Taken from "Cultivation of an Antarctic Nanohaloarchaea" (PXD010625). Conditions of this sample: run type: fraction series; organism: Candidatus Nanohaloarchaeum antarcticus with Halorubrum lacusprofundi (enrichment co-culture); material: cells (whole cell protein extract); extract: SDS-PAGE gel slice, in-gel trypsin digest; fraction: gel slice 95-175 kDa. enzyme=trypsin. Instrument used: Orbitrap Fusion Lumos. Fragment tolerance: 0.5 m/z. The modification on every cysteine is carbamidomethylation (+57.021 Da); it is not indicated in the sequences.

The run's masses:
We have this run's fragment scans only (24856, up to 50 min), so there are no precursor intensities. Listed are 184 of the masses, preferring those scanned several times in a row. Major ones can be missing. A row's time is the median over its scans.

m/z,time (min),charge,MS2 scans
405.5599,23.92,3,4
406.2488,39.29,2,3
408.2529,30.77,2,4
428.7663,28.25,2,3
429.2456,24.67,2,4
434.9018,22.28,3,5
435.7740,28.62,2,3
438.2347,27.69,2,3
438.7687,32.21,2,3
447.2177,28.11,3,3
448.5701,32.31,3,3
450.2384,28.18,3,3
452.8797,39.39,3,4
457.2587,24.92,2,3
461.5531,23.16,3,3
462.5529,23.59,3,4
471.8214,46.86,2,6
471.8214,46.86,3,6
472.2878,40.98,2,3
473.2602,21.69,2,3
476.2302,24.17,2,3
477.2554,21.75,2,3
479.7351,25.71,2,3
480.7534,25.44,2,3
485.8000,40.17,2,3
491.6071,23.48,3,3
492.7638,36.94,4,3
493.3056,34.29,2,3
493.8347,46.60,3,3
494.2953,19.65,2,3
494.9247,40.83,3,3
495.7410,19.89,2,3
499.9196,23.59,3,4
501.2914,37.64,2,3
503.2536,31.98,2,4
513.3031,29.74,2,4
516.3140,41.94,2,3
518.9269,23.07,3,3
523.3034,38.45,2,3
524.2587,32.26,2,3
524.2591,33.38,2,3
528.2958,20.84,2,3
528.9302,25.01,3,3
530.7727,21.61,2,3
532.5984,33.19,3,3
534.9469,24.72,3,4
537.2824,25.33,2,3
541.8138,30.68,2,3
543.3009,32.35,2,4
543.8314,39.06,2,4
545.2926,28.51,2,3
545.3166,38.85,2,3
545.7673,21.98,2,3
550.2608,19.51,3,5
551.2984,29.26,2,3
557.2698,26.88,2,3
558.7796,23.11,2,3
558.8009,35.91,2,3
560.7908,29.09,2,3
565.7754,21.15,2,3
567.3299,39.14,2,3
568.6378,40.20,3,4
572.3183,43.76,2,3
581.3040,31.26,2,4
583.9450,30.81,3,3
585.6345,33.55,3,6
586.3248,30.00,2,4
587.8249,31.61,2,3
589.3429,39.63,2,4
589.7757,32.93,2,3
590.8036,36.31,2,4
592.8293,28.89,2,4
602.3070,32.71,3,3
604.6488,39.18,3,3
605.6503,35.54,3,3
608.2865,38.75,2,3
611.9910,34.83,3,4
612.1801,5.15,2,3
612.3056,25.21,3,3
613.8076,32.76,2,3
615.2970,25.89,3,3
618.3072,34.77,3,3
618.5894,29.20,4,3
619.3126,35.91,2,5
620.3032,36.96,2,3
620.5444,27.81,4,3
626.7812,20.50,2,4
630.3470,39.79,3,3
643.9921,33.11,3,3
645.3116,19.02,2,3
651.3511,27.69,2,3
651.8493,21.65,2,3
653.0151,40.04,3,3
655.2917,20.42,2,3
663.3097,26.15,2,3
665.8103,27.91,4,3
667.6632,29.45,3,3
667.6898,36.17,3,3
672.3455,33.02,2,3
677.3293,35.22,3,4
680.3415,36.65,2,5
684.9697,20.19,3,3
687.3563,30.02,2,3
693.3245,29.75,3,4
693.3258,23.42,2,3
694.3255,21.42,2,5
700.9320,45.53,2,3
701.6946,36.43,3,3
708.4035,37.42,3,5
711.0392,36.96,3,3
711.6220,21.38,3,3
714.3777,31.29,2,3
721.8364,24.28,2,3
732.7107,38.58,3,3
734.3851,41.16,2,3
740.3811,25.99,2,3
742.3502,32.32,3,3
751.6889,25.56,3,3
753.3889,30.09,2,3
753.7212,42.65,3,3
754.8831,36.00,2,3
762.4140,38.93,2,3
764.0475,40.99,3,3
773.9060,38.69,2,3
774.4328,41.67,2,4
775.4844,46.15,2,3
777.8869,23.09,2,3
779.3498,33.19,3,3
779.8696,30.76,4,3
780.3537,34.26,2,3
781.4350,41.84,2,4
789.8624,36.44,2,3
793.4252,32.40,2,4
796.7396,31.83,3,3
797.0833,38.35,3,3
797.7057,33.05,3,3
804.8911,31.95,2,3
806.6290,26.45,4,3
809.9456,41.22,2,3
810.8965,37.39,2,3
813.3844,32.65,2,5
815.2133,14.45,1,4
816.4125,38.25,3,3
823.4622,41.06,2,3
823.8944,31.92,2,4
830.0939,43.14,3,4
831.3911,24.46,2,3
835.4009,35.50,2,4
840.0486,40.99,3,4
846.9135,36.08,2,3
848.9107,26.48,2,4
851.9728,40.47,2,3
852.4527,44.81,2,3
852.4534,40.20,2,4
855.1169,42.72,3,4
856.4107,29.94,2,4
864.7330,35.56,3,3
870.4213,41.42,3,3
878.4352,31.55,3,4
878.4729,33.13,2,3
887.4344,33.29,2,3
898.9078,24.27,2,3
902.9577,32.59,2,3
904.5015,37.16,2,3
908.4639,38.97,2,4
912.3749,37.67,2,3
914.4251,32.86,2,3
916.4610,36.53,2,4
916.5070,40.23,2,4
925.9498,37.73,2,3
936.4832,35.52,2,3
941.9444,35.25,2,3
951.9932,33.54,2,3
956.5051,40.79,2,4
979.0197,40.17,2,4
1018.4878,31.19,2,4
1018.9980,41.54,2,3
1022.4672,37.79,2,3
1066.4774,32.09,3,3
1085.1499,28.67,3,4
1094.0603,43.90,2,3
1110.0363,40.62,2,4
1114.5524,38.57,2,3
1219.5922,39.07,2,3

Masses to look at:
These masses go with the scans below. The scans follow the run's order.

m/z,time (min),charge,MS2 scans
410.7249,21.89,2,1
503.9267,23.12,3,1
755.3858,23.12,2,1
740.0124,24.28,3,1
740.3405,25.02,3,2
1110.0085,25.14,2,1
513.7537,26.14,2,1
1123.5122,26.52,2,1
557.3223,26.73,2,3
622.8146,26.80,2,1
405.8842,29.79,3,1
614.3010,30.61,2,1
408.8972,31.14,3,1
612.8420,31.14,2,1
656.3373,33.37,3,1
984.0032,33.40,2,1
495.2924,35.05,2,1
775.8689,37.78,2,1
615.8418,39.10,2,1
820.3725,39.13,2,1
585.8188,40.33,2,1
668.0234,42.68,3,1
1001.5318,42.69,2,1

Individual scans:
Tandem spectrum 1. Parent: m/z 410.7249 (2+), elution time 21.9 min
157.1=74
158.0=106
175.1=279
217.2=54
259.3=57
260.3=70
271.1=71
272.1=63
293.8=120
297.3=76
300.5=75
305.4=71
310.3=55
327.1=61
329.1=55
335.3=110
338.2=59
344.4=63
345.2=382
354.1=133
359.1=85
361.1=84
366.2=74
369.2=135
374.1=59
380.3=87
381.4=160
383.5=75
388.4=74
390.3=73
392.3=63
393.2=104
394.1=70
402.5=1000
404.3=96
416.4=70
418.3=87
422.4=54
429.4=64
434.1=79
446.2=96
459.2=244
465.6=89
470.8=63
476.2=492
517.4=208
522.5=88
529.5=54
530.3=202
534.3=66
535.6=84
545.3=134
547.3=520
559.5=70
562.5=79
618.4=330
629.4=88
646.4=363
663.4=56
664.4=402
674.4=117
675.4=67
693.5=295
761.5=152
Matched peaks:
175.1,y1 +R
345.2,y3 +AV
517.4,y5 +GD
664.4,y6 +F
361.1,b3 +RFG
476.2,b4 +D
547.3,b5 +A
646.4,b6 +V
157.1,y1-H2O
459.2,b4-NH3
530.3,b5-NH3
629.4,b6-NH3
Sequence: RFGDAVR
Match confidence: high, 95%

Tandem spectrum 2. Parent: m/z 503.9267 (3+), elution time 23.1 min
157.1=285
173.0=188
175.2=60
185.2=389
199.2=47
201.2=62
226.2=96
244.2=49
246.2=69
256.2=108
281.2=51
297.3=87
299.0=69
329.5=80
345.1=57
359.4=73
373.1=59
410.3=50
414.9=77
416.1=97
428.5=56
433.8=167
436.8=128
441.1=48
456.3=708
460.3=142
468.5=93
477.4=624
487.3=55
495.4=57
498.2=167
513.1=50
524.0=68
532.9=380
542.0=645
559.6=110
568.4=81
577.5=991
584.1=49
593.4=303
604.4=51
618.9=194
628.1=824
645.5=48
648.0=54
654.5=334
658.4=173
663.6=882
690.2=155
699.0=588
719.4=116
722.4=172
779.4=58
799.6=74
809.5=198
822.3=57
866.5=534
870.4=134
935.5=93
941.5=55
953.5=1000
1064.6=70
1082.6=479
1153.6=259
Matched peaks:
175.2,y1 +R
246.2,y2 +A
359.4,y3 +L
456.3,y4 +P
593.4,y5 +H
297.3,y5++
722.4,y6 +E
809.5,y7 +S
866.5,y8 +G
433.8,y8++
953.5,y9 +S
477.4,y9++
1082.6,y10 +E
542.0,y10++
1153.6,y11 +A
577.5,y11++
628.1,y12++ +T
663.6,y13++ +A
699.0,y14++ +A
185.2,b2 +LA
256.2,b3 +A
935.5,y9-H2O
468.5,y9-H2O++
1064.6,y10-H2O
532.9,y10-H2O++
568.4,y11-H2O++
618.9,y12-H2O++
654.5,y13-H2O++
410.3,b5-H2O
157.1,y1-H2O or a2
498.2,prec-H2O+++
Sequence: LAATAESGSEHPLAR
Match confidence: very high, 99%

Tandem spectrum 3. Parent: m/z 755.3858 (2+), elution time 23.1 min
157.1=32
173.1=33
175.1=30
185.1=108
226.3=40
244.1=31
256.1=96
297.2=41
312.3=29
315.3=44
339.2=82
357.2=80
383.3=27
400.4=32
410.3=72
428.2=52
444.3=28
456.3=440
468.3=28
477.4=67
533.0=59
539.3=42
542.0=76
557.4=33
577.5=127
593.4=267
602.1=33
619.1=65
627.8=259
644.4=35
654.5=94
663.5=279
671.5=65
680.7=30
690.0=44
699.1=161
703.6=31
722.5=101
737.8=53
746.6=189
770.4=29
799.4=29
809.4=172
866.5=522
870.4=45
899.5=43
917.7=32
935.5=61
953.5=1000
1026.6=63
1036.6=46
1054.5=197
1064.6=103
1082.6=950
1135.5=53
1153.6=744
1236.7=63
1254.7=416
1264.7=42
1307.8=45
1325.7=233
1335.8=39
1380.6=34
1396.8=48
The same neutral mass as scan 2, in a different charge state and at about the same time. The peaks in common include scan 2's y9++, y10, y10++, y11, y11++, y12++, y13++ and y14++.
Matched peaks:
175.1,y1 +R
456.3,y4 +PLA
593.4,y5 +H
722.5,y6 +E
809.4,y7 +S
866.5,y8 +G
953.5,y9 +S
477.4,y9++
1082.6,y10 +E
542.0,y10++
1153.6,y11 +A
577.5,y11++
1254.7,y12 +T
627.8,y12++
1325.7,y13 +A
663.5,y13++
1396.8,y14 +A
699.1,y14++
185.1,b2 +LA
256.1,b3 +A
357.2,b4 +T
428.2,b5 +A
557.4,b6 +E
644.4,b7 +S
1054.5,b11
1264.7,b13 +PL
1335.8,b14 +A
935.5,y9-H2O
1064.6,y10-H2O
1135.5,y11-H2O
654.5,y13-H2O++
339.2,b4-H2O
410.3,b5-H2O
539.3,b6-H2O
770.4,b9-H2O
899.5,b10-H2O
1036.6,b11-H2O
400.4,a5
1026.6,a11
746.6,prec-H2O++
Sequence: LAATAESGSEHPLAR
Match confidence: very high, 99%

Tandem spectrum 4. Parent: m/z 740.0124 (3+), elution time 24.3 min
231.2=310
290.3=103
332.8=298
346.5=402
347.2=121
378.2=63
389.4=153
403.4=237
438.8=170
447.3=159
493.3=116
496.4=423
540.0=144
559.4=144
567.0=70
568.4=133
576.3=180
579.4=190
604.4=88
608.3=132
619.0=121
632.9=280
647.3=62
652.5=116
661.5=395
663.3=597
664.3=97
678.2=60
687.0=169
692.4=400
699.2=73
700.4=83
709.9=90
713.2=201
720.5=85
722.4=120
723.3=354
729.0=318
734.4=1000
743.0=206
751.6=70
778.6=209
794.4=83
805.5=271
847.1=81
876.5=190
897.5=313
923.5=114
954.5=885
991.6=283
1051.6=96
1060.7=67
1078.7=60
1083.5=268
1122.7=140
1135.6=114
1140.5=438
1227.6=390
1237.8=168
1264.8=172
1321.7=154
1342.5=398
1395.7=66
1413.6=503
Matched peaks:
447.3,y4
576.3,y5 +E
663.3,y6 +S
734.4,y7 +A
897.5,y8 +Y
954.5,y9 +G
1083.5,y10 +E
1140.5,y11 +G
1227.6,y12 +S
1342.5,y13 +D
1413.6,y14 +A
579.4,b5
290.3,b5++
692.4,b6 +I
346.5,b6++
805.5,b7 +I
403.4,b7++
876.5,b8 +A
438.8,b8++
991.6,b9 +D
496.4,b9++
1078.7,b10 +S
540.0,b10++
1135.6,b11 +G
568.4,b11++
1264.8,b12 +E
632.9,b12++
1321.7,b13 +G
661.5,b13++
743.0,b14++ +Y
778.6,b15++ +A
1395.7,y14-H2O
1060.7,b10-H2O
652.5,b13-H2O++ or b19-H2O+++
664.3,y6 iso1
Sequence: HRNGNIIADSGEGYASESNAR
Match confidence: very high, 99%

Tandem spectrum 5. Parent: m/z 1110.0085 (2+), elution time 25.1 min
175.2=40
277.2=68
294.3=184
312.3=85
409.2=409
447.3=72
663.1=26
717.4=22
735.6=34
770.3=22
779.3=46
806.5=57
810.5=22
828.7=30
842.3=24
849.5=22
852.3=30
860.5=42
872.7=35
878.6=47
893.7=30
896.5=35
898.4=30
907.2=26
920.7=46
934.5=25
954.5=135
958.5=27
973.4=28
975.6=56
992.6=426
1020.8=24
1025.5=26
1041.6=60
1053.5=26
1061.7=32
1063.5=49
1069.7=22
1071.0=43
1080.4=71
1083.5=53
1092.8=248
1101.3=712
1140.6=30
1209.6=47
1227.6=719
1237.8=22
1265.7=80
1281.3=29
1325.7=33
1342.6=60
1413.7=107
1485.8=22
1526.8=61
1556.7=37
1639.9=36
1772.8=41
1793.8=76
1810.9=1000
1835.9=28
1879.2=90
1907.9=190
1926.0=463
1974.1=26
Relative to scan 4, this peptide measures about 0.99 Da heavier. The peaks in common include scan 4's y4, y9, y10, y11, y12, y13 and y14.
Matched peaks:
175.2,y1 +R
447.3,y4 +SNA
954.5,y9
1083.5,y10 +E
1140.6,y11 +G
1227.6,y12 +S
1342.6,y13 +D
1413.7,y14 +A
1526.8,y15 +I
1639.9,y16 +I
1810.9,y18 +GN
1926.0,y19 +N(deam)
1041.6,y20++ +R
294.3,b2 +HR
409.2,b3 +N(deam)
806.5,b7
992.6,b9 +AD
1265.7,b12 +SGE
1485.8,b14 +GY
1556.7,b15 +A
1772.8,b17 +SE
717.4,y7-NH3
1209.6,y12-H2O
1325.7,y13-NH3
1793.8,y18-NH3
1907.9,y19-H2O
277.2,b2-NH3
860.5,b8-NH3
975.6,b9-NH3
1061.7,b10-H2O
849.5,a8
1237.8,a12
1101.3,prec-H2O++
Sequence: HRN(deam)GNIIADSGEGYASESNAR
Match confidence: very high, 98%

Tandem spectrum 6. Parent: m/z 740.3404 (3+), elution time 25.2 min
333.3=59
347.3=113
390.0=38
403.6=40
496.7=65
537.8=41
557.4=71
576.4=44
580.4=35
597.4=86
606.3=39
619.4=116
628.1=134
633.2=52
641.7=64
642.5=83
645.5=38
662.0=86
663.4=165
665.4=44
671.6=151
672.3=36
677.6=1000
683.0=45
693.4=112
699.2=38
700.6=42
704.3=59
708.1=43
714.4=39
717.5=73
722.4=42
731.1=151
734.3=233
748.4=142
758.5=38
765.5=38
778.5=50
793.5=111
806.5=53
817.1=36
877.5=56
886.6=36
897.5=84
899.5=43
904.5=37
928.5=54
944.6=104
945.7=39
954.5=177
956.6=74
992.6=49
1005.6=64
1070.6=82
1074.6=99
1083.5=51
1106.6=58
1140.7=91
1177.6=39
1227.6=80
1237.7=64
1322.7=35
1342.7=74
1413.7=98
Same neutral mass as scan 5, in a different charge state and at about the same time. Shared peaks include that scan's b7, b9, y9, y10, y11, y12, y13 and y14.
Matched peaks:
576.4,y5
663.4,y6 +S
897.5,y8 +YA
954.5,y9 +G
1083.5,y10 +E
1140.7,y11 +G
1227.6,y12 +S
1342.7,y13 +D
1413.7,y14 +A
580.4,b5
693.4,b6 +I
347.3,b6++
806.5,b7 +I
992.6,b9 +AD
1322.7,b13
662.0,b13++
665.4,a6
734.3,y7 or b14-H2O++
Sequence: HRN(deam)GNIIADSGEGYASESNAR
Match confidence: moderate, 80%
Runners-up: HRNGN(deam)IIADSGEGYASESNAR (very low, 15%)
The site of the modification is ambiguous.

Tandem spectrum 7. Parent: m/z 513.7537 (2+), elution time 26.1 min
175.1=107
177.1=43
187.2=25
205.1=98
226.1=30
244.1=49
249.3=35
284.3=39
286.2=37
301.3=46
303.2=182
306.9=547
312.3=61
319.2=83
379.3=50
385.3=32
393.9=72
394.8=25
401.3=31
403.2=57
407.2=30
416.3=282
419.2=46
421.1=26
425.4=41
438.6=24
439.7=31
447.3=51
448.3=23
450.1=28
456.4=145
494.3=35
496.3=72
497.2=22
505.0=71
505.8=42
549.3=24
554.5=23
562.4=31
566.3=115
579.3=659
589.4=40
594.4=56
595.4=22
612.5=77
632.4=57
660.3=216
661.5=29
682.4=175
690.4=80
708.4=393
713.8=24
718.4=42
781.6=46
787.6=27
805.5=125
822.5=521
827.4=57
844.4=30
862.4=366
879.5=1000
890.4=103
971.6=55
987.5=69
Matched peaks:
175.1,y1 +R
303.2,y2 +Q
416.3,y3 +I
579.3,y4 +Y
708.4,y5 +E
822.5,y6 +N
879.5,y7 +G
205.1,b2 +FG
319.2,b3 +N
286.2,y2-NH3
562.4,y4-NH3
690.4,y5-H2O
805.5,y6-NH3
862.4,y7-NH3
187.2,b2-H2O
301.3,b3-H2O
177.1,a2
Sequence: FGNEYIQR
Match confidence: very high, 99%

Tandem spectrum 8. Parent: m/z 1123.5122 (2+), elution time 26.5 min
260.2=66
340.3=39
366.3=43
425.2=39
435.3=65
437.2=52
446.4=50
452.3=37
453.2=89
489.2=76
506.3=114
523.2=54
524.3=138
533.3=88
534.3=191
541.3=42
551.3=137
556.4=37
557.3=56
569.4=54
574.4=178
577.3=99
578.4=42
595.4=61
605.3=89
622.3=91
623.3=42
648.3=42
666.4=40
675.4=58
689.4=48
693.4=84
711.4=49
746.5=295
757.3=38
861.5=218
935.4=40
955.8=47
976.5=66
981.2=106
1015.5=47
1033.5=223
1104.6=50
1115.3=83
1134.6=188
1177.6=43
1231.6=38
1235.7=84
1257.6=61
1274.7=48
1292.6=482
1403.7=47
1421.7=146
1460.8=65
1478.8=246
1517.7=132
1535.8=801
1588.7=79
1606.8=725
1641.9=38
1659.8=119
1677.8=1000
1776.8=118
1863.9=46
Matched peaks:
260.2,y2 +LK
446.4,y4 +SV
574.4,y5 +Q
689.4,y6 +D
746.5,y7 +G
861.5,y8 +D
976.5,y9 +D
1033.5,y10 +G
1134.6,y11 +T
1235.7,y12 +T
1292.6,y13 +G
1421.7,y14 +E
1478.8,y15 +G
1535.8,y16 +G
1606.8,y17 +A
1677.8,y18 +A
1776.8,y19 +V
1863.9,y20 +S
981.2,y21++ +P
569.4,b7
711.4,b9 +AA
556.4,y5-H2O
557.3,y5-NH3
1015.5,y10-H2O
1274.7,y13-H2O
1403.7,y14-H2O
1460.8,y15-H2O
1517.7,y16-H2O
1588.7,y17-H2O
1659.8,y18-H2O
366.3,b5-NH3
452.3,b6-H2O
453.2,b6-NH3
551.3,b7-H2O
622.3,b8-H2O
693.4,b9-H2O
541.3,a7
Sequence: GGNGPSVAAGGEGTTGDDGDQSVLK
Match confidence: very high, 99%

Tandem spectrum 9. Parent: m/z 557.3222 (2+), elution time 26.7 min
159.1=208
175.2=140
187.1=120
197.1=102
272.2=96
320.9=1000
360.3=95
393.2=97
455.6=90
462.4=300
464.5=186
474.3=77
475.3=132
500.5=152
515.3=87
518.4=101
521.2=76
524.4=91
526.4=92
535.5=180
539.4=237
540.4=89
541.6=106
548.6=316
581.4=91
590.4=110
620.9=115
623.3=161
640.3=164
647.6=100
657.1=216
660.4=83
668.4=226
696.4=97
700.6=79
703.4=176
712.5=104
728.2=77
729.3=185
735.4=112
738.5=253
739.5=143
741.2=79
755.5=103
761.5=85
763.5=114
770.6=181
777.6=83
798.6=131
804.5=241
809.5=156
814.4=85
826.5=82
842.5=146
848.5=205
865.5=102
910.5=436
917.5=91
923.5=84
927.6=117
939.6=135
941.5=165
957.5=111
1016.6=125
Matched peaks:
175.2,y1 +R
272.2,y2 +P
640.3,y5 +VRI
320.9,y5++
755.5,y6 +D
826.5,y7 +A
927.6,y8 +T
464.5,y8++
187.1,b2 +SV
474.3,b5 +TAD
729.3,b7 +VR
842.5,b8 +I
939.6,b9 +P
738.5,y6-NH3
809.5,y7-NH3
910.5,y8-NH3
159.1,a2
548.6,prec-H2O++
739.5,y6-NH3 iso1
Sequence: SVTADVRIPR
Match confidence: very high, 99%

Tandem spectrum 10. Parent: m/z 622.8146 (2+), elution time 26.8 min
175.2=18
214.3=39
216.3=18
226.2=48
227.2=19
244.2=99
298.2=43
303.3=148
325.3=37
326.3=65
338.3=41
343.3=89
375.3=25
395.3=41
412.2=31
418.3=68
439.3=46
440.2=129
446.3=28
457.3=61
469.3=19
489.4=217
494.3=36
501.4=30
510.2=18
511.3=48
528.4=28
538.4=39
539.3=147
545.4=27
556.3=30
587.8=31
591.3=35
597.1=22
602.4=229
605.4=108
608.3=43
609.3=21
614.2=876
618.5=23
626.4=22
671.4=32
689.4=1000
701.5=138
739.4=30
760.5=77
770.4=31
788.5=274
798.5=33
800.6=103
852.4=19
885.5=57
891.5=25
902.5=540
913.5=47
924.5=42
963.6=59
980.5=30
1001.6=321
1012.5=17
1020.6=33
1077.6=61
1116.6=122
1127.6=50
Matched peaks:
175.2,y1 +R
303.3,y3 +GA
418.3,y4 +D
489.4,y5 +A
602.4,y6 +I
689.4,y7 +S
788.5,y8 +V
902.5,y9 +N
1001.6,y10 +V
501.4,y10++
1116.6,y11 +D
244.2,b2 +QD
343.3,b3 +V
457.3,b4 +N
556.3,b5 +V
671.4,y7-H2O
885.5,y9-NH3
226.2,b2-H2O
325.3,b3-H2O
326.3,b3-NH3
439.3,b4-H2O
440.2,b4-NH3
538.4,b5-H2O
539.3,b5-NH3
626.4,b6-NH3
739.4,b7-NH3
924.5,b9-H2O
528.4,a5
614.2,prec-H2O++
Sequence: QDVNVSIADGAR
Match confidence: very high, 99%

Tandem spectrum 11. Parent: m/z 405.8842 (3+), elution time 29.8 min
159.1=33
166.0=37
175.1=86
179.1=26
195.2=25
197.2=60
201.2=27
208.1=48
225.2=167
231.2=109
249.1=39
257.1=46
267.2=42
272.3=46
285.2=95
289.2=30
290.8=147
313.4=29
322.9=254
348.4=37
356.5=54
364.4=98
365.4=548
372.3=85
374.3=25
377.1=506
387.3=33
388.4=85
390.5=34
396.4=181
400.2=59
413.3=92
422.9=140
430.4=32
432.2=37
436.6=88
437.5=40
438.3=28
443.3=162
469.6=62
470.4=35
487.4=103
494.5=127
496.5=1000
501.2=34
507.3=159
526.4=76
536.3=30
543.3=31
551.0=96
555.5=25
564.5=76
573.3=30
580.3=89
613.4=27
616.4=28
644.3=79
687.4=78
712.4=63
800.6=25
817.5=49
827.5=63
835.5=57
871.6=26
Matched peaks:
175.1,y1 +R
430.4,y3 +VR
543.3,y4 +L
272.3,y4++
365.4,y5++ +W
422.9,y6++ +D
496.5,y7++ +F
377.1,y8+++ +H
225.2,b2 +SH
372.3,b3 +F
443.3,b7++
413.3,y3-NH3
197.2,a2
487.4,b4 or y7-H2O++
159.1,imm(W)
Sequence: SHFDWLVRR
Match confidence: very high, 99%

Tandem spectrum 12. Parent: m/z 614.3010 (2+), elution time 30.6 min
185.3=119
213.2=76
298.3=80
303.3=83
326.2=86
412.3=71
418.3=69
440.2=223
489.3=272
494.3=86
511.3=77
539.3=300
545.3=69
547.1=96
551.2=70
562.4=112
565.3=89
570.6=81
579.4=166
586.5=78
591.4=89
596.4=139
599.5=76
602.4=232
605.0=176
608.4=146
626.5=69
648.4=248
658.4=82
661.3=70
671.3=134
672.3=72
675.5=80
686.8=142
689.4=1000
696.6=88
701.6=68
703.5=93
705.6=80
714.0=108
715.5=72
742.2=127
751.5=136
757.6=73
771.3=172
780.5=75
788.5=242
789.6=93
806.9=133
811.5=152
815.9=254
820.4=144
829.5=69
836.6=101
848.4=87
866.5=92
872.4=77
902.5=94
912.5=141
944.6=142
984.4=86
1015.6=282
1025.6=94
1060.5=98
Compared with scan 10, this peptide measures about 17.03 Da lighter. The peaks in common include scan 10's y3, y4, y5, y6, y7, y8 and y9. Moved by the same mass: that scan's b3 to 326.2, b4 to 440.2, b5 to 539.3.
Matched peaks:
303.3,y3 +GAR
418.3,y4 +D
489.3,y5 +A
602.4,y6 +I
689.4,y7 +S
788.5,y8 +V
902.5,y9 +N
326.2,b3 +(pyro)-QDV
440.2,b4 +N
539.3,b5 +V
626.5,b6 +S
608.4,b6-H2O
298.3,a3
412.3,a4
511.3,a5
1025.6,a11
789.6,y8 iso1
Sequence: (pyro)-QDVNVSIADGAR
Match confidence: very high, 99%

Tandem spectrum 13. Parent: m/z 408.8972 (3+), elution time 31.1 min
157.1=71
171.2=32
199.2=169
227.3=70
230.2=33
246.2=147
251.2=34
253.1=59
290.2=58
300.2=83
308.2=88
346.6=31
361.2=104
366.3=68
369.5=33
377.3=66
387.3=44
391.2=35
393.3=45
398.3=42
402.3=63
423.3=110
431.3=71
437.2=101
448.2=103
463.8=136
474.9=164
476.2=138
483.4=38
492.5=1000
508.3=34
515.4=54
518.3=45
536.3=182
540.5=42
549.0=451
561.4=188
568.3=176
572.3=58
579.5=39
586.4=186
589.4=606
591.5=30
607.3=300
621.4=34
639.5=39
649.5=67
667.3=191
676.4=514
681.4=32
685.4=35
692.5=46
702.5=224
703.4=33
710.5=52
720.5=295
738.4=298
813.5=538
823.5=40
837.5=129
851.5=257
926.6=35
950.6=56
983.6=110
Matched peaks:
246.2,y2 +VK
377.3,y3 +M
448.2,y4 +A
561.4,y5 +L
676.4,y6 +D
813.5,y7 +H
926.6,y8 +I
463.8,y8++
983.6,y9 +G
492.5,y9++
549.0,y10++ +I
431.3,y4-NH3
Sequence: GAIGIHDLAMVK
Match confidence: very high, 99%

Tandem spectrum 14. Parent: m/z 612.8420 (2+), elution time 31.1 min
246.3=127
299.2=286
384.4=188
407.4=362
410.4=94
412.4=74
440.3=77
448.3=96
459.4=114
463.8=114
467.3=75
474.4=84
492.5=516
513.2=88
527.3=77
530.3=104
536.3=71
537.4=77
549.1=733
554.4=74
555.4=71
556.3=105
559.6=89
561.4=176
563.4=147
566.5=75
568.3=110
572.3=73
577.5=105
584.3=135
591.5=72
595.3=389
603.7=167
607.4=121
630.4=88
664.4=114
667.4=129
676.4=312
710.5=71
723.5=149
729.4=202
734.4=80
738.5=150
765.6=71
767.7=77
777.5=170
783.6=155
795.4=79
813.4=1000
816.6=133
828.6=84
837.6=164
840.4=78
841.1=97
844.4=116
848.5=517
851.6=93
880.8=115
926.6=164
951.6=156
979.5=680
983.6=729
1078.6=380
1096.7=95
The same neutral mass as scan 13, at another charge and at about the same time. The peaks in common include that scan's y5, y6, y7, y8, y8++, y9, y9++ and y10++.
Matched peaks:
246.3,y2 +VK
448.3,y4 +AM
561.4,y5 +L
676.4,y6 +D
813.4,y7 +H
407.4,y7++
926.6,y8 +I
463.8,y8++
983.6,y9 +G
492.5,y9++
1096.7,y10 +I
549.1,y10++
584.3,y11++ +A
299.2,b4
412.4,b5 +I
664.4,b7 +HD
777.5,b8 +L
848.5,b9 +A
979.5,b10 +M
1078.6,b11 +V
795.4,y7-H2O
951.6,a10
Sequence: GAIGIHDLAMVK
Match confidence: very high, 99%

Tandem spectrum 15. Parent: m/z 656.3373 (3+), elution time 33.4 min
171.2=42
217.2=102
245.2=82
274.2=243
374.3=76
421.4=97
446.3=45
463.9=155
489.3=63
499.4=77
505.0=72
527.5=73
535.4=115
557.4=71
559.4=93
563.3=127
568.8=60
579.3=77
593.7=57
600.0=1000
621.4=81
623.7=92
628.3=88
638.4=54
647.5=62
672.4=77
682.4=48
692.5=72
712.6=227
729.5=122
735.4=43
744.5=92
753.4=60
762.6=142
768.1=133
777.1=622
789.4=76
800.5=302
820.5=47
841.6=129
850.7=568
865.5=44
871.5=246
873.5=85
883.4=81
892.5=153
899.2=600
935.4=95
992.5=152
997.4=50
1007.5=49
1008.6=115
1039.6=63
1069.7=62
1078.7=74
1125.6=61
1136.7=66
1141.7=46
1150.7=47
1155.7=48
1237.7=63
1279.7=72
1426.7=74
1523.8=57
Matched peaks:
274.2,y2 +VR
446.3,y4 +GD
559.4,y5 +L
672.4,y6 +L
800.5,y8 +GA
871.5,y9 +A
1008.6,y10 +H
505.0,y10++
1136.7,y12 +GA
568.8,y12++
1237.7,y13 +T
712.6,y15++ +DA
777.1,y16++ +E
850.7,y17++ +F
899.2,y18++ +P
600.0,y18+++
623.7,y19+++ +A
171.2,b2 +VA
768.1,y16-H2O++
841.6,y17-H2O++
Sequence: VAPFEDATGAHAGALLGDVR
Match confidence: very high, 98%

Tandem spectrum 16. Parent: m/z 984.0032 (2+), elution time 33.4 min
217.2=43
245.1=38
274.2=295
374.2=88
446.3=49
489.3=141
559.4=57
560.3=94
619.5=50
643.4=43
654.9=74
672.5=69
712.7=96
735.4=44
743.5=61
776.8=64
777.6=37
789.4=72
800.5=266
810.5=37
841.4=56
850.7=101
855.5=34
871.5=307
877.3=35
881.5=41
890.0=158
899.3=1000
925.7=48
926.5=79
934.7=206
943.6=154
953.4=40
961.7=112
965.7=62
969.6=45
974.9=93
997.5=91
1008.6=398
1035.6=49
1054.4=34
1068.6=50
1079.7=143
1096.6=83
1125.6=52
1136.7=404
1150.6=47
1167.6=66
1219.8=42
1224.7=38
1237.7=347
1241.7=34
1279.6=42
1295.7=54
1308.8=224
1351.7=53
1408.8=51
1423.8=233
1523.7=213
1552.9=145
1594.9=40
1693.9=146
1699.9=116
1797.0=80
The same neutral mass as scan 15, in a different charge state and at about the same time. Shared peaks include scan 15's y8, y9, y10, y12, y13, y15++, y17++ and y18++.
Matched peaks:
274.2,y2 +VR
446.3,y4 +GD
559.4,y5 +L
672.5,y6 +L
743.5,y7 +A
800.5,y8 +G
871.5,y9 +A
1008.6,y10 +H
1079.7,y11 +A
1136.7,y12 +G
1237.7,y13 +T
619.5,y13++
1308.8,y14 +A
654.9,y14++
1423.8,y15 +D
712.7,y15++
1552.9,y16 +E
1699.9,y17 +F
850.7,y17++
1797.0,y18 +P
899.3,y18++
934.7,y19++ +A
1096.6,b11
1167.6,b12 +A
1224.7,b13 +G
1295.7,b14 +A
1408.8,b15 +L
1693.9,b18 +LGD
1219.8,y13-H2O
841.4,y17-H2O++
890.0,y18-H2O++
1150.6,b12-NH3
1068.6,a11
974.9,prec-H2O++
Sequence: VAPFEDATGAHAGALLGDVR
Match confidence: very high, 99%

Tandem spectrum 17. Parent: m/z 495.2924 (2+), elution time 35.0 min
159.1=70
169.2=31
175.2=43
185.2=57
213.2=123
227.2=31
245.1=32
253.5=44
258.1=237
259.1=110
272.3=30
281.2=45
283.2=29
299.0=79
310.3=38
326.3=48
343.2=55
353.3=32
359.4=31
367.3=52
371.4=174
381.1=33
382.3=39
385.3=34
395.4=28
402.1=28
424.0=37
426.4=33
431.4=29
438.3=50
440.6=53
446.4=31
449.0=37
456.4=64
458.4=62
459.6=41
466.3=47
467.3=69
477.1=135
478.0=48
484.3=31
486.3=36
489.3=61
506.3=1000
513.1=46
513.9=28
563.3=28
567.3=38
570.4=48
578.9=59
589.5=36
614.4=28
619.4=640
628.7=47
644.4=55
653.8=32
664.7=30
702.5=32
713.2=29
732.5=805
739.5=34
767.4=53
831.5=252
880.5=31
Matched peaks:
175.2,y1 +R
506.3,y4 +PFS
619.4,y5 +L
732.5,y6 +L
831.5,y7 +V
159.1,b2 +SA
258.1,b3 +V
371.4,b4 +L
484.3,b5 +L
489.3,y4-NH3
353.3,b4-H2O
466.3,b5-H2O
563.3,b6-H2O
Sequence: SAVLLPFSR
Match confidence: very high, 99%

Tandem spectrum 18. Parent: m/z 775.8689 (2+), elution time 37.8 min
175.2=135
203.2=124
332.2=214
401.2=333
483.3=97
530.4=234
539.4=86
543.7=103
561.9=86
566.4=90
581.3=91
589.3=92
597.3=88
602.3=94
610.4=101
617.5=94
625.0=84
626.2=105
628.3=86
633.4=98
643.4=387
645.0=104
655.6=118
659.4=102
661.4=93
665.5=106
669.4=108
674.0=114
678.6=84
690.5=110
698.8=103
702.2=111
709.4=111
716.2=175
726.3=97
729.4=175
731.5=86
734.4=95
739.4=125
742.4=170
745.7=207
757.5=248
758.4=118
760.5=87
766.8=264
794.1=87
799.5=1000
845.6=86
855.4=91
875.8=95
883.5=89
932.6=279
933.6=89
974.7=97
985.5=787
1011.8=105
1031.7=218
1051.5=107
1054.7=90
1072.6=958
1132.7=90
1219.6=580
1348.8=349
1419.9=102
Matched peaks:
175.2,y1 +R
401.2,y3 +PE
530.4,y4 +E
643.4,y5 +L
742.4,y6 +V
799.5,y7 +G
985.5,y8 +W
1072.6,y9 +S
1219.6,y10 +F
610.4,y10++
1348.8,y11 +E
1419.9,y12 +A
203.2,b2 +MA
332.2,b3 +E
734.4,b6-H2O
766.8,prec-H2O++
Sequence: MAEFSWGVLEPER
Match confidence: very high, 99%

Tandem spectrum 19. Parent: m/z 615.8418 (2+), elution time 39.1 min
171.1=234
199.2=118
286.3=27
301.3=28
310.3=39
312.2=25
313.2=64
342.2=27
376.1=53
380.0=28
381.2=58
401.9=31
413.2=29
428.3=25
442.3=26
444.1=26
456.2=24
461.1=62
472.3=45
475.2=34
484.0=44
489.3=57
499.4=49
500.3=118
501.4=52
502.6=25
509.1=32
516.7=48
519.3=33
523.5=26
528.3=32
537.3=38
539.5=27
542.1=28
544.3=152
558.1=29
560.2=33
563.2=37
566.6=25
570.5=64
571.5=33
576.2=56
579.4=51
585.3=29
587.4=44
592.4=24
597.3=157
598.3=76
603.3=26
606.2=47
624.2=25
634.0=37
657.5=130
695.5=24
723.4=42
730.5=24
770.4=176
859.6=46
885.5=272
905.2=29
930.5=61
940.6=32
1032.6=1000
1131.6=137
Matched peaks:
310.3,y2 +YK
381.2,y3 +A
544.3,y4 +Y
657.5,y5 +L
770.4,y6 +L
885.5,y7 +D
1032.6,y8 +F
1131.6,y9 +V
199.2,b2 +VV
461.1,b4 +FD
171.1,a2
Sequence: VVFDLLYAYK
Match confidence: very high, 99%

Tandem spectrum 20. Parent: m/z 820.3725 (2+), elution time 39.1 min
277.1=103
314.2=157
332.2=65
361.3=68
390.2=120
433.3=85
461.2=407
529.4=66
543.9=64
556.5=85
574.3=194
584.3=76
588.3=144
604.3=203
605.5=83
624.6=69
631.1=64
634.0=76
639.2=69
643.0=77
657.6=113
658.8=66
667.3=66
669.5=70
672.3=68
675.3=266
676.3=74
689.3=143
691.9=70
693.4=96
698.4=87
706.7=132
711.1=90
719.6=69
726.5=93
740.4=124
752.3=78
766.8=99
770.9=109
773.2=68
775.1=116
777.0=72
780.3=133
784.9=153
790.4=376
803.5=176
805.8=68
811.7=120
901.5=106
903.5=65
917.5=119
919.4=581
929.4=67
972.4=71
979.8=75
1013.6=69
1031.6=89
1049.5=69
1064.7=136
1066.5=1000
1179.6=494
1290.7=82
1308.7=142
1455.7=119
Matched peaks: none
Sequence: unidentified

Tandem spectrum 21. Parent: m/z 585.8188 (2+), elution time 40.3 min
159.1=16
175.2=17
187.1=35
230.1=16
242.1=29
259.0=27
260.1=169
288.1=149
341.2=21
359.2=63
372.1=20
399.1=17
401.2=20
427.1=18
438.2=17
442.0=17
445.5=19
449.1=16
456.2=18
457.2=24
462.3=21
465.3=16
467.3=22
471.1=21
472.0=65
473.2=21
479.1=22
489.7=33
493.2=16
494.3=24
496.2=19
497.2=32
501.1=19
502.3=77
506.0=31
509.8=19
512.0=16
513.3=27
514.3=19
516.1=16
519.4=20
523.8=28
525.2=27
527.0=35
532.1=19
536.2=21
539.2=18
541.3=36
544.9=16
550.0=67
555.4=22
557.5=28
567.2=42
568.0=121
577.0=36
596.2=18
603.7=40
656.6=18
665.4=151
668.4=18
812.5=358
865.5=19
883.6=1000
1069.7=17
Matched peaks:
175.2,y1 +R
502.3,y4 +TLL
665.4,y5 +Y
812.5,y6 +F
883.6,y7 +A
288.1,b2 +TW
359.2,b3 +A
341.2,b3-H2O
260.1,a2
577.0,prec-H2O++
Sequence: TWAFYTLLR
Match confidence: very high, 99%

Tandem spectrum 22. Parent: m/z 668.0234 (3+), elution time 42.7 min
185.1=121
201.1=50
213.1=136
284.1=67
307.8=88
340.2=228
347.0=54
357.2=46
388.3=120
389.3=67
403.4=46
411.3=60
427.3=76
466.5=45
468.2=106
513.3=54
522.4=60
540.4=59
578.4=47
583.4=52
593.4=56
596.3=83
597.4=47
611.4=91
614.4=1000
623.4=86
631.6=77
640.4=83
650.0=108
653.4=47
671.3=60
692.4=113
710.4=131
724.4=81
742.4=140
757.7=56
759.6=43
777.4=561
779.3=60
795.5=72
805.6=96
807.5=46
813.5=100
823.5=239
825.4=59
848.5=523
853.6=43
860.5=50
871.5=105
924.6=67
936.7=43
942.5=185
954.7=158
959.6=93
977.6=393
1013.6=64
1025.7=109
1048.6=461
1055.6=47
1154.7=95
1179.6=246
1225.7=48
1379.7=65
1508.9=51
Matched peaks: none
Sequence: unassigned

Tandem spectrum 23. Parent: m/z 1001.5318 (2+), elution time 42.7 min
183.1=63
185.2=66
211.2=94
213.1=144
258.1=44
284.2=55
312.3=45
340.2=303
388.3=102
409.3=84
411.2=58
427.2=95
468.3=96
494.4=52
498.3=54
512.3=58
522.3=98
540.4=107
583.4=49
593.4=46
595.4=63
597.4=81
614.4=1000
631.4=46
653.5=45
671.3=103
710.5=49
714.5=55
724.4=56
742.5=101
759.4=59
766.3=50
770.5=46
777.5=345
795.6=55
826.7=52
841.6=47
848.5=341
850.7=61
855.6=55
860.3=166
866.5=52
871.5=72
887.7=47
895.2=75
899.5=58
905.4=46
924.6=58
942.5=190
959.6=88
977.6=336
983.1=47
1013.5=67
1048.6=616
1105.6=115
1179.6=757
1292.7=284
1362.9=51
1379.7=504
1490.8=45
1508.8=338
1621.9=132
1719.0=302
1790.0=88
Matched peaks:
388.3,y3 +LQK
614.4,y5 +PE
777.5,y6 +Y
848.5,y7 +A
1048.6,y9 +GE(me)
1179.6,y10 +M
1292.7,y11 +L
1379.7,y12 +S
1508.8,y13 +E
1621.9,y14 +L
1719.0,y15 +P
860.3,y15++
1790.0,y16 +A
213.1,b2 +LV
284.2,b3 +A
494.4,b5 +PL
710.5,b7 +ES
258.1,y2-NH3
597.4,y5-NH3
759.4,y6-H2O
1490.8,y13-H2O
185.2,a2
595.4,a6
795.6,a8
Sequence: LVAPLESLMGE(me)AYPELQK
Match confidence: moderate, 70%

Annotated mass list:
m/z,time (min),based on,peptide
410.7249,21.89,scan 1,RFGDAVR
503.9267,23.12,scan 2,LAATAESGSEHPLAR
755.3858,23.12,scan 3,LAATAESGSEHPLAR
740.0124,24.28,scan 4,HRNGNIIADSGEGYASESNAR
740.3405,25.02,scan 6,HRN(deam)GNIIADSGEGYASESNAR (site uncertain)
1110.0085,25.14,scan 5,HRN(deam)GNIIADSGEGYASESNAR
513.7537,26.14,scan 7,FGNEYIQR
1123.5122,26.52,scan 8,GGNGPSVAAGGEGTTGDDGDQSVLK
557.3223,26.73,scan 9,SVTADVRIPR
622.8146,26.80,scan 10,QDVNVSIADGAR
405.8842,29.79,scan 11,SHFDWLVRR
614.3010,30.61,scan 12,(pyro)-QDVNVSIADGAR
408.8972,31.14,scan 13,GAIGIHDLAMVK
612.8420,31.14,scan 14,GAIGIHDLAMVK
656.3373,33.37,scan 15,VAPFEDATGAHAGALLGDVR
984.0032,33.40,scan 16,VAPFEDATGAHAGALLGDVR
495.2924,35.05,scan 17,SAVLLPFSR
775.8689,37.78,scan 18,MAEFSWGVLEPER
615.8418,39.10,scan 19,VVFDLLYAYK
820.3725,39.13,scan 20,unknown
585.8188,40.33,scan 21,TWAFYTLLR
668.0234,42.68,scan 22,unknown
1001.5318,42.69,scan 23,LVAPLESLMGE(me)AYPELQK (uncertain)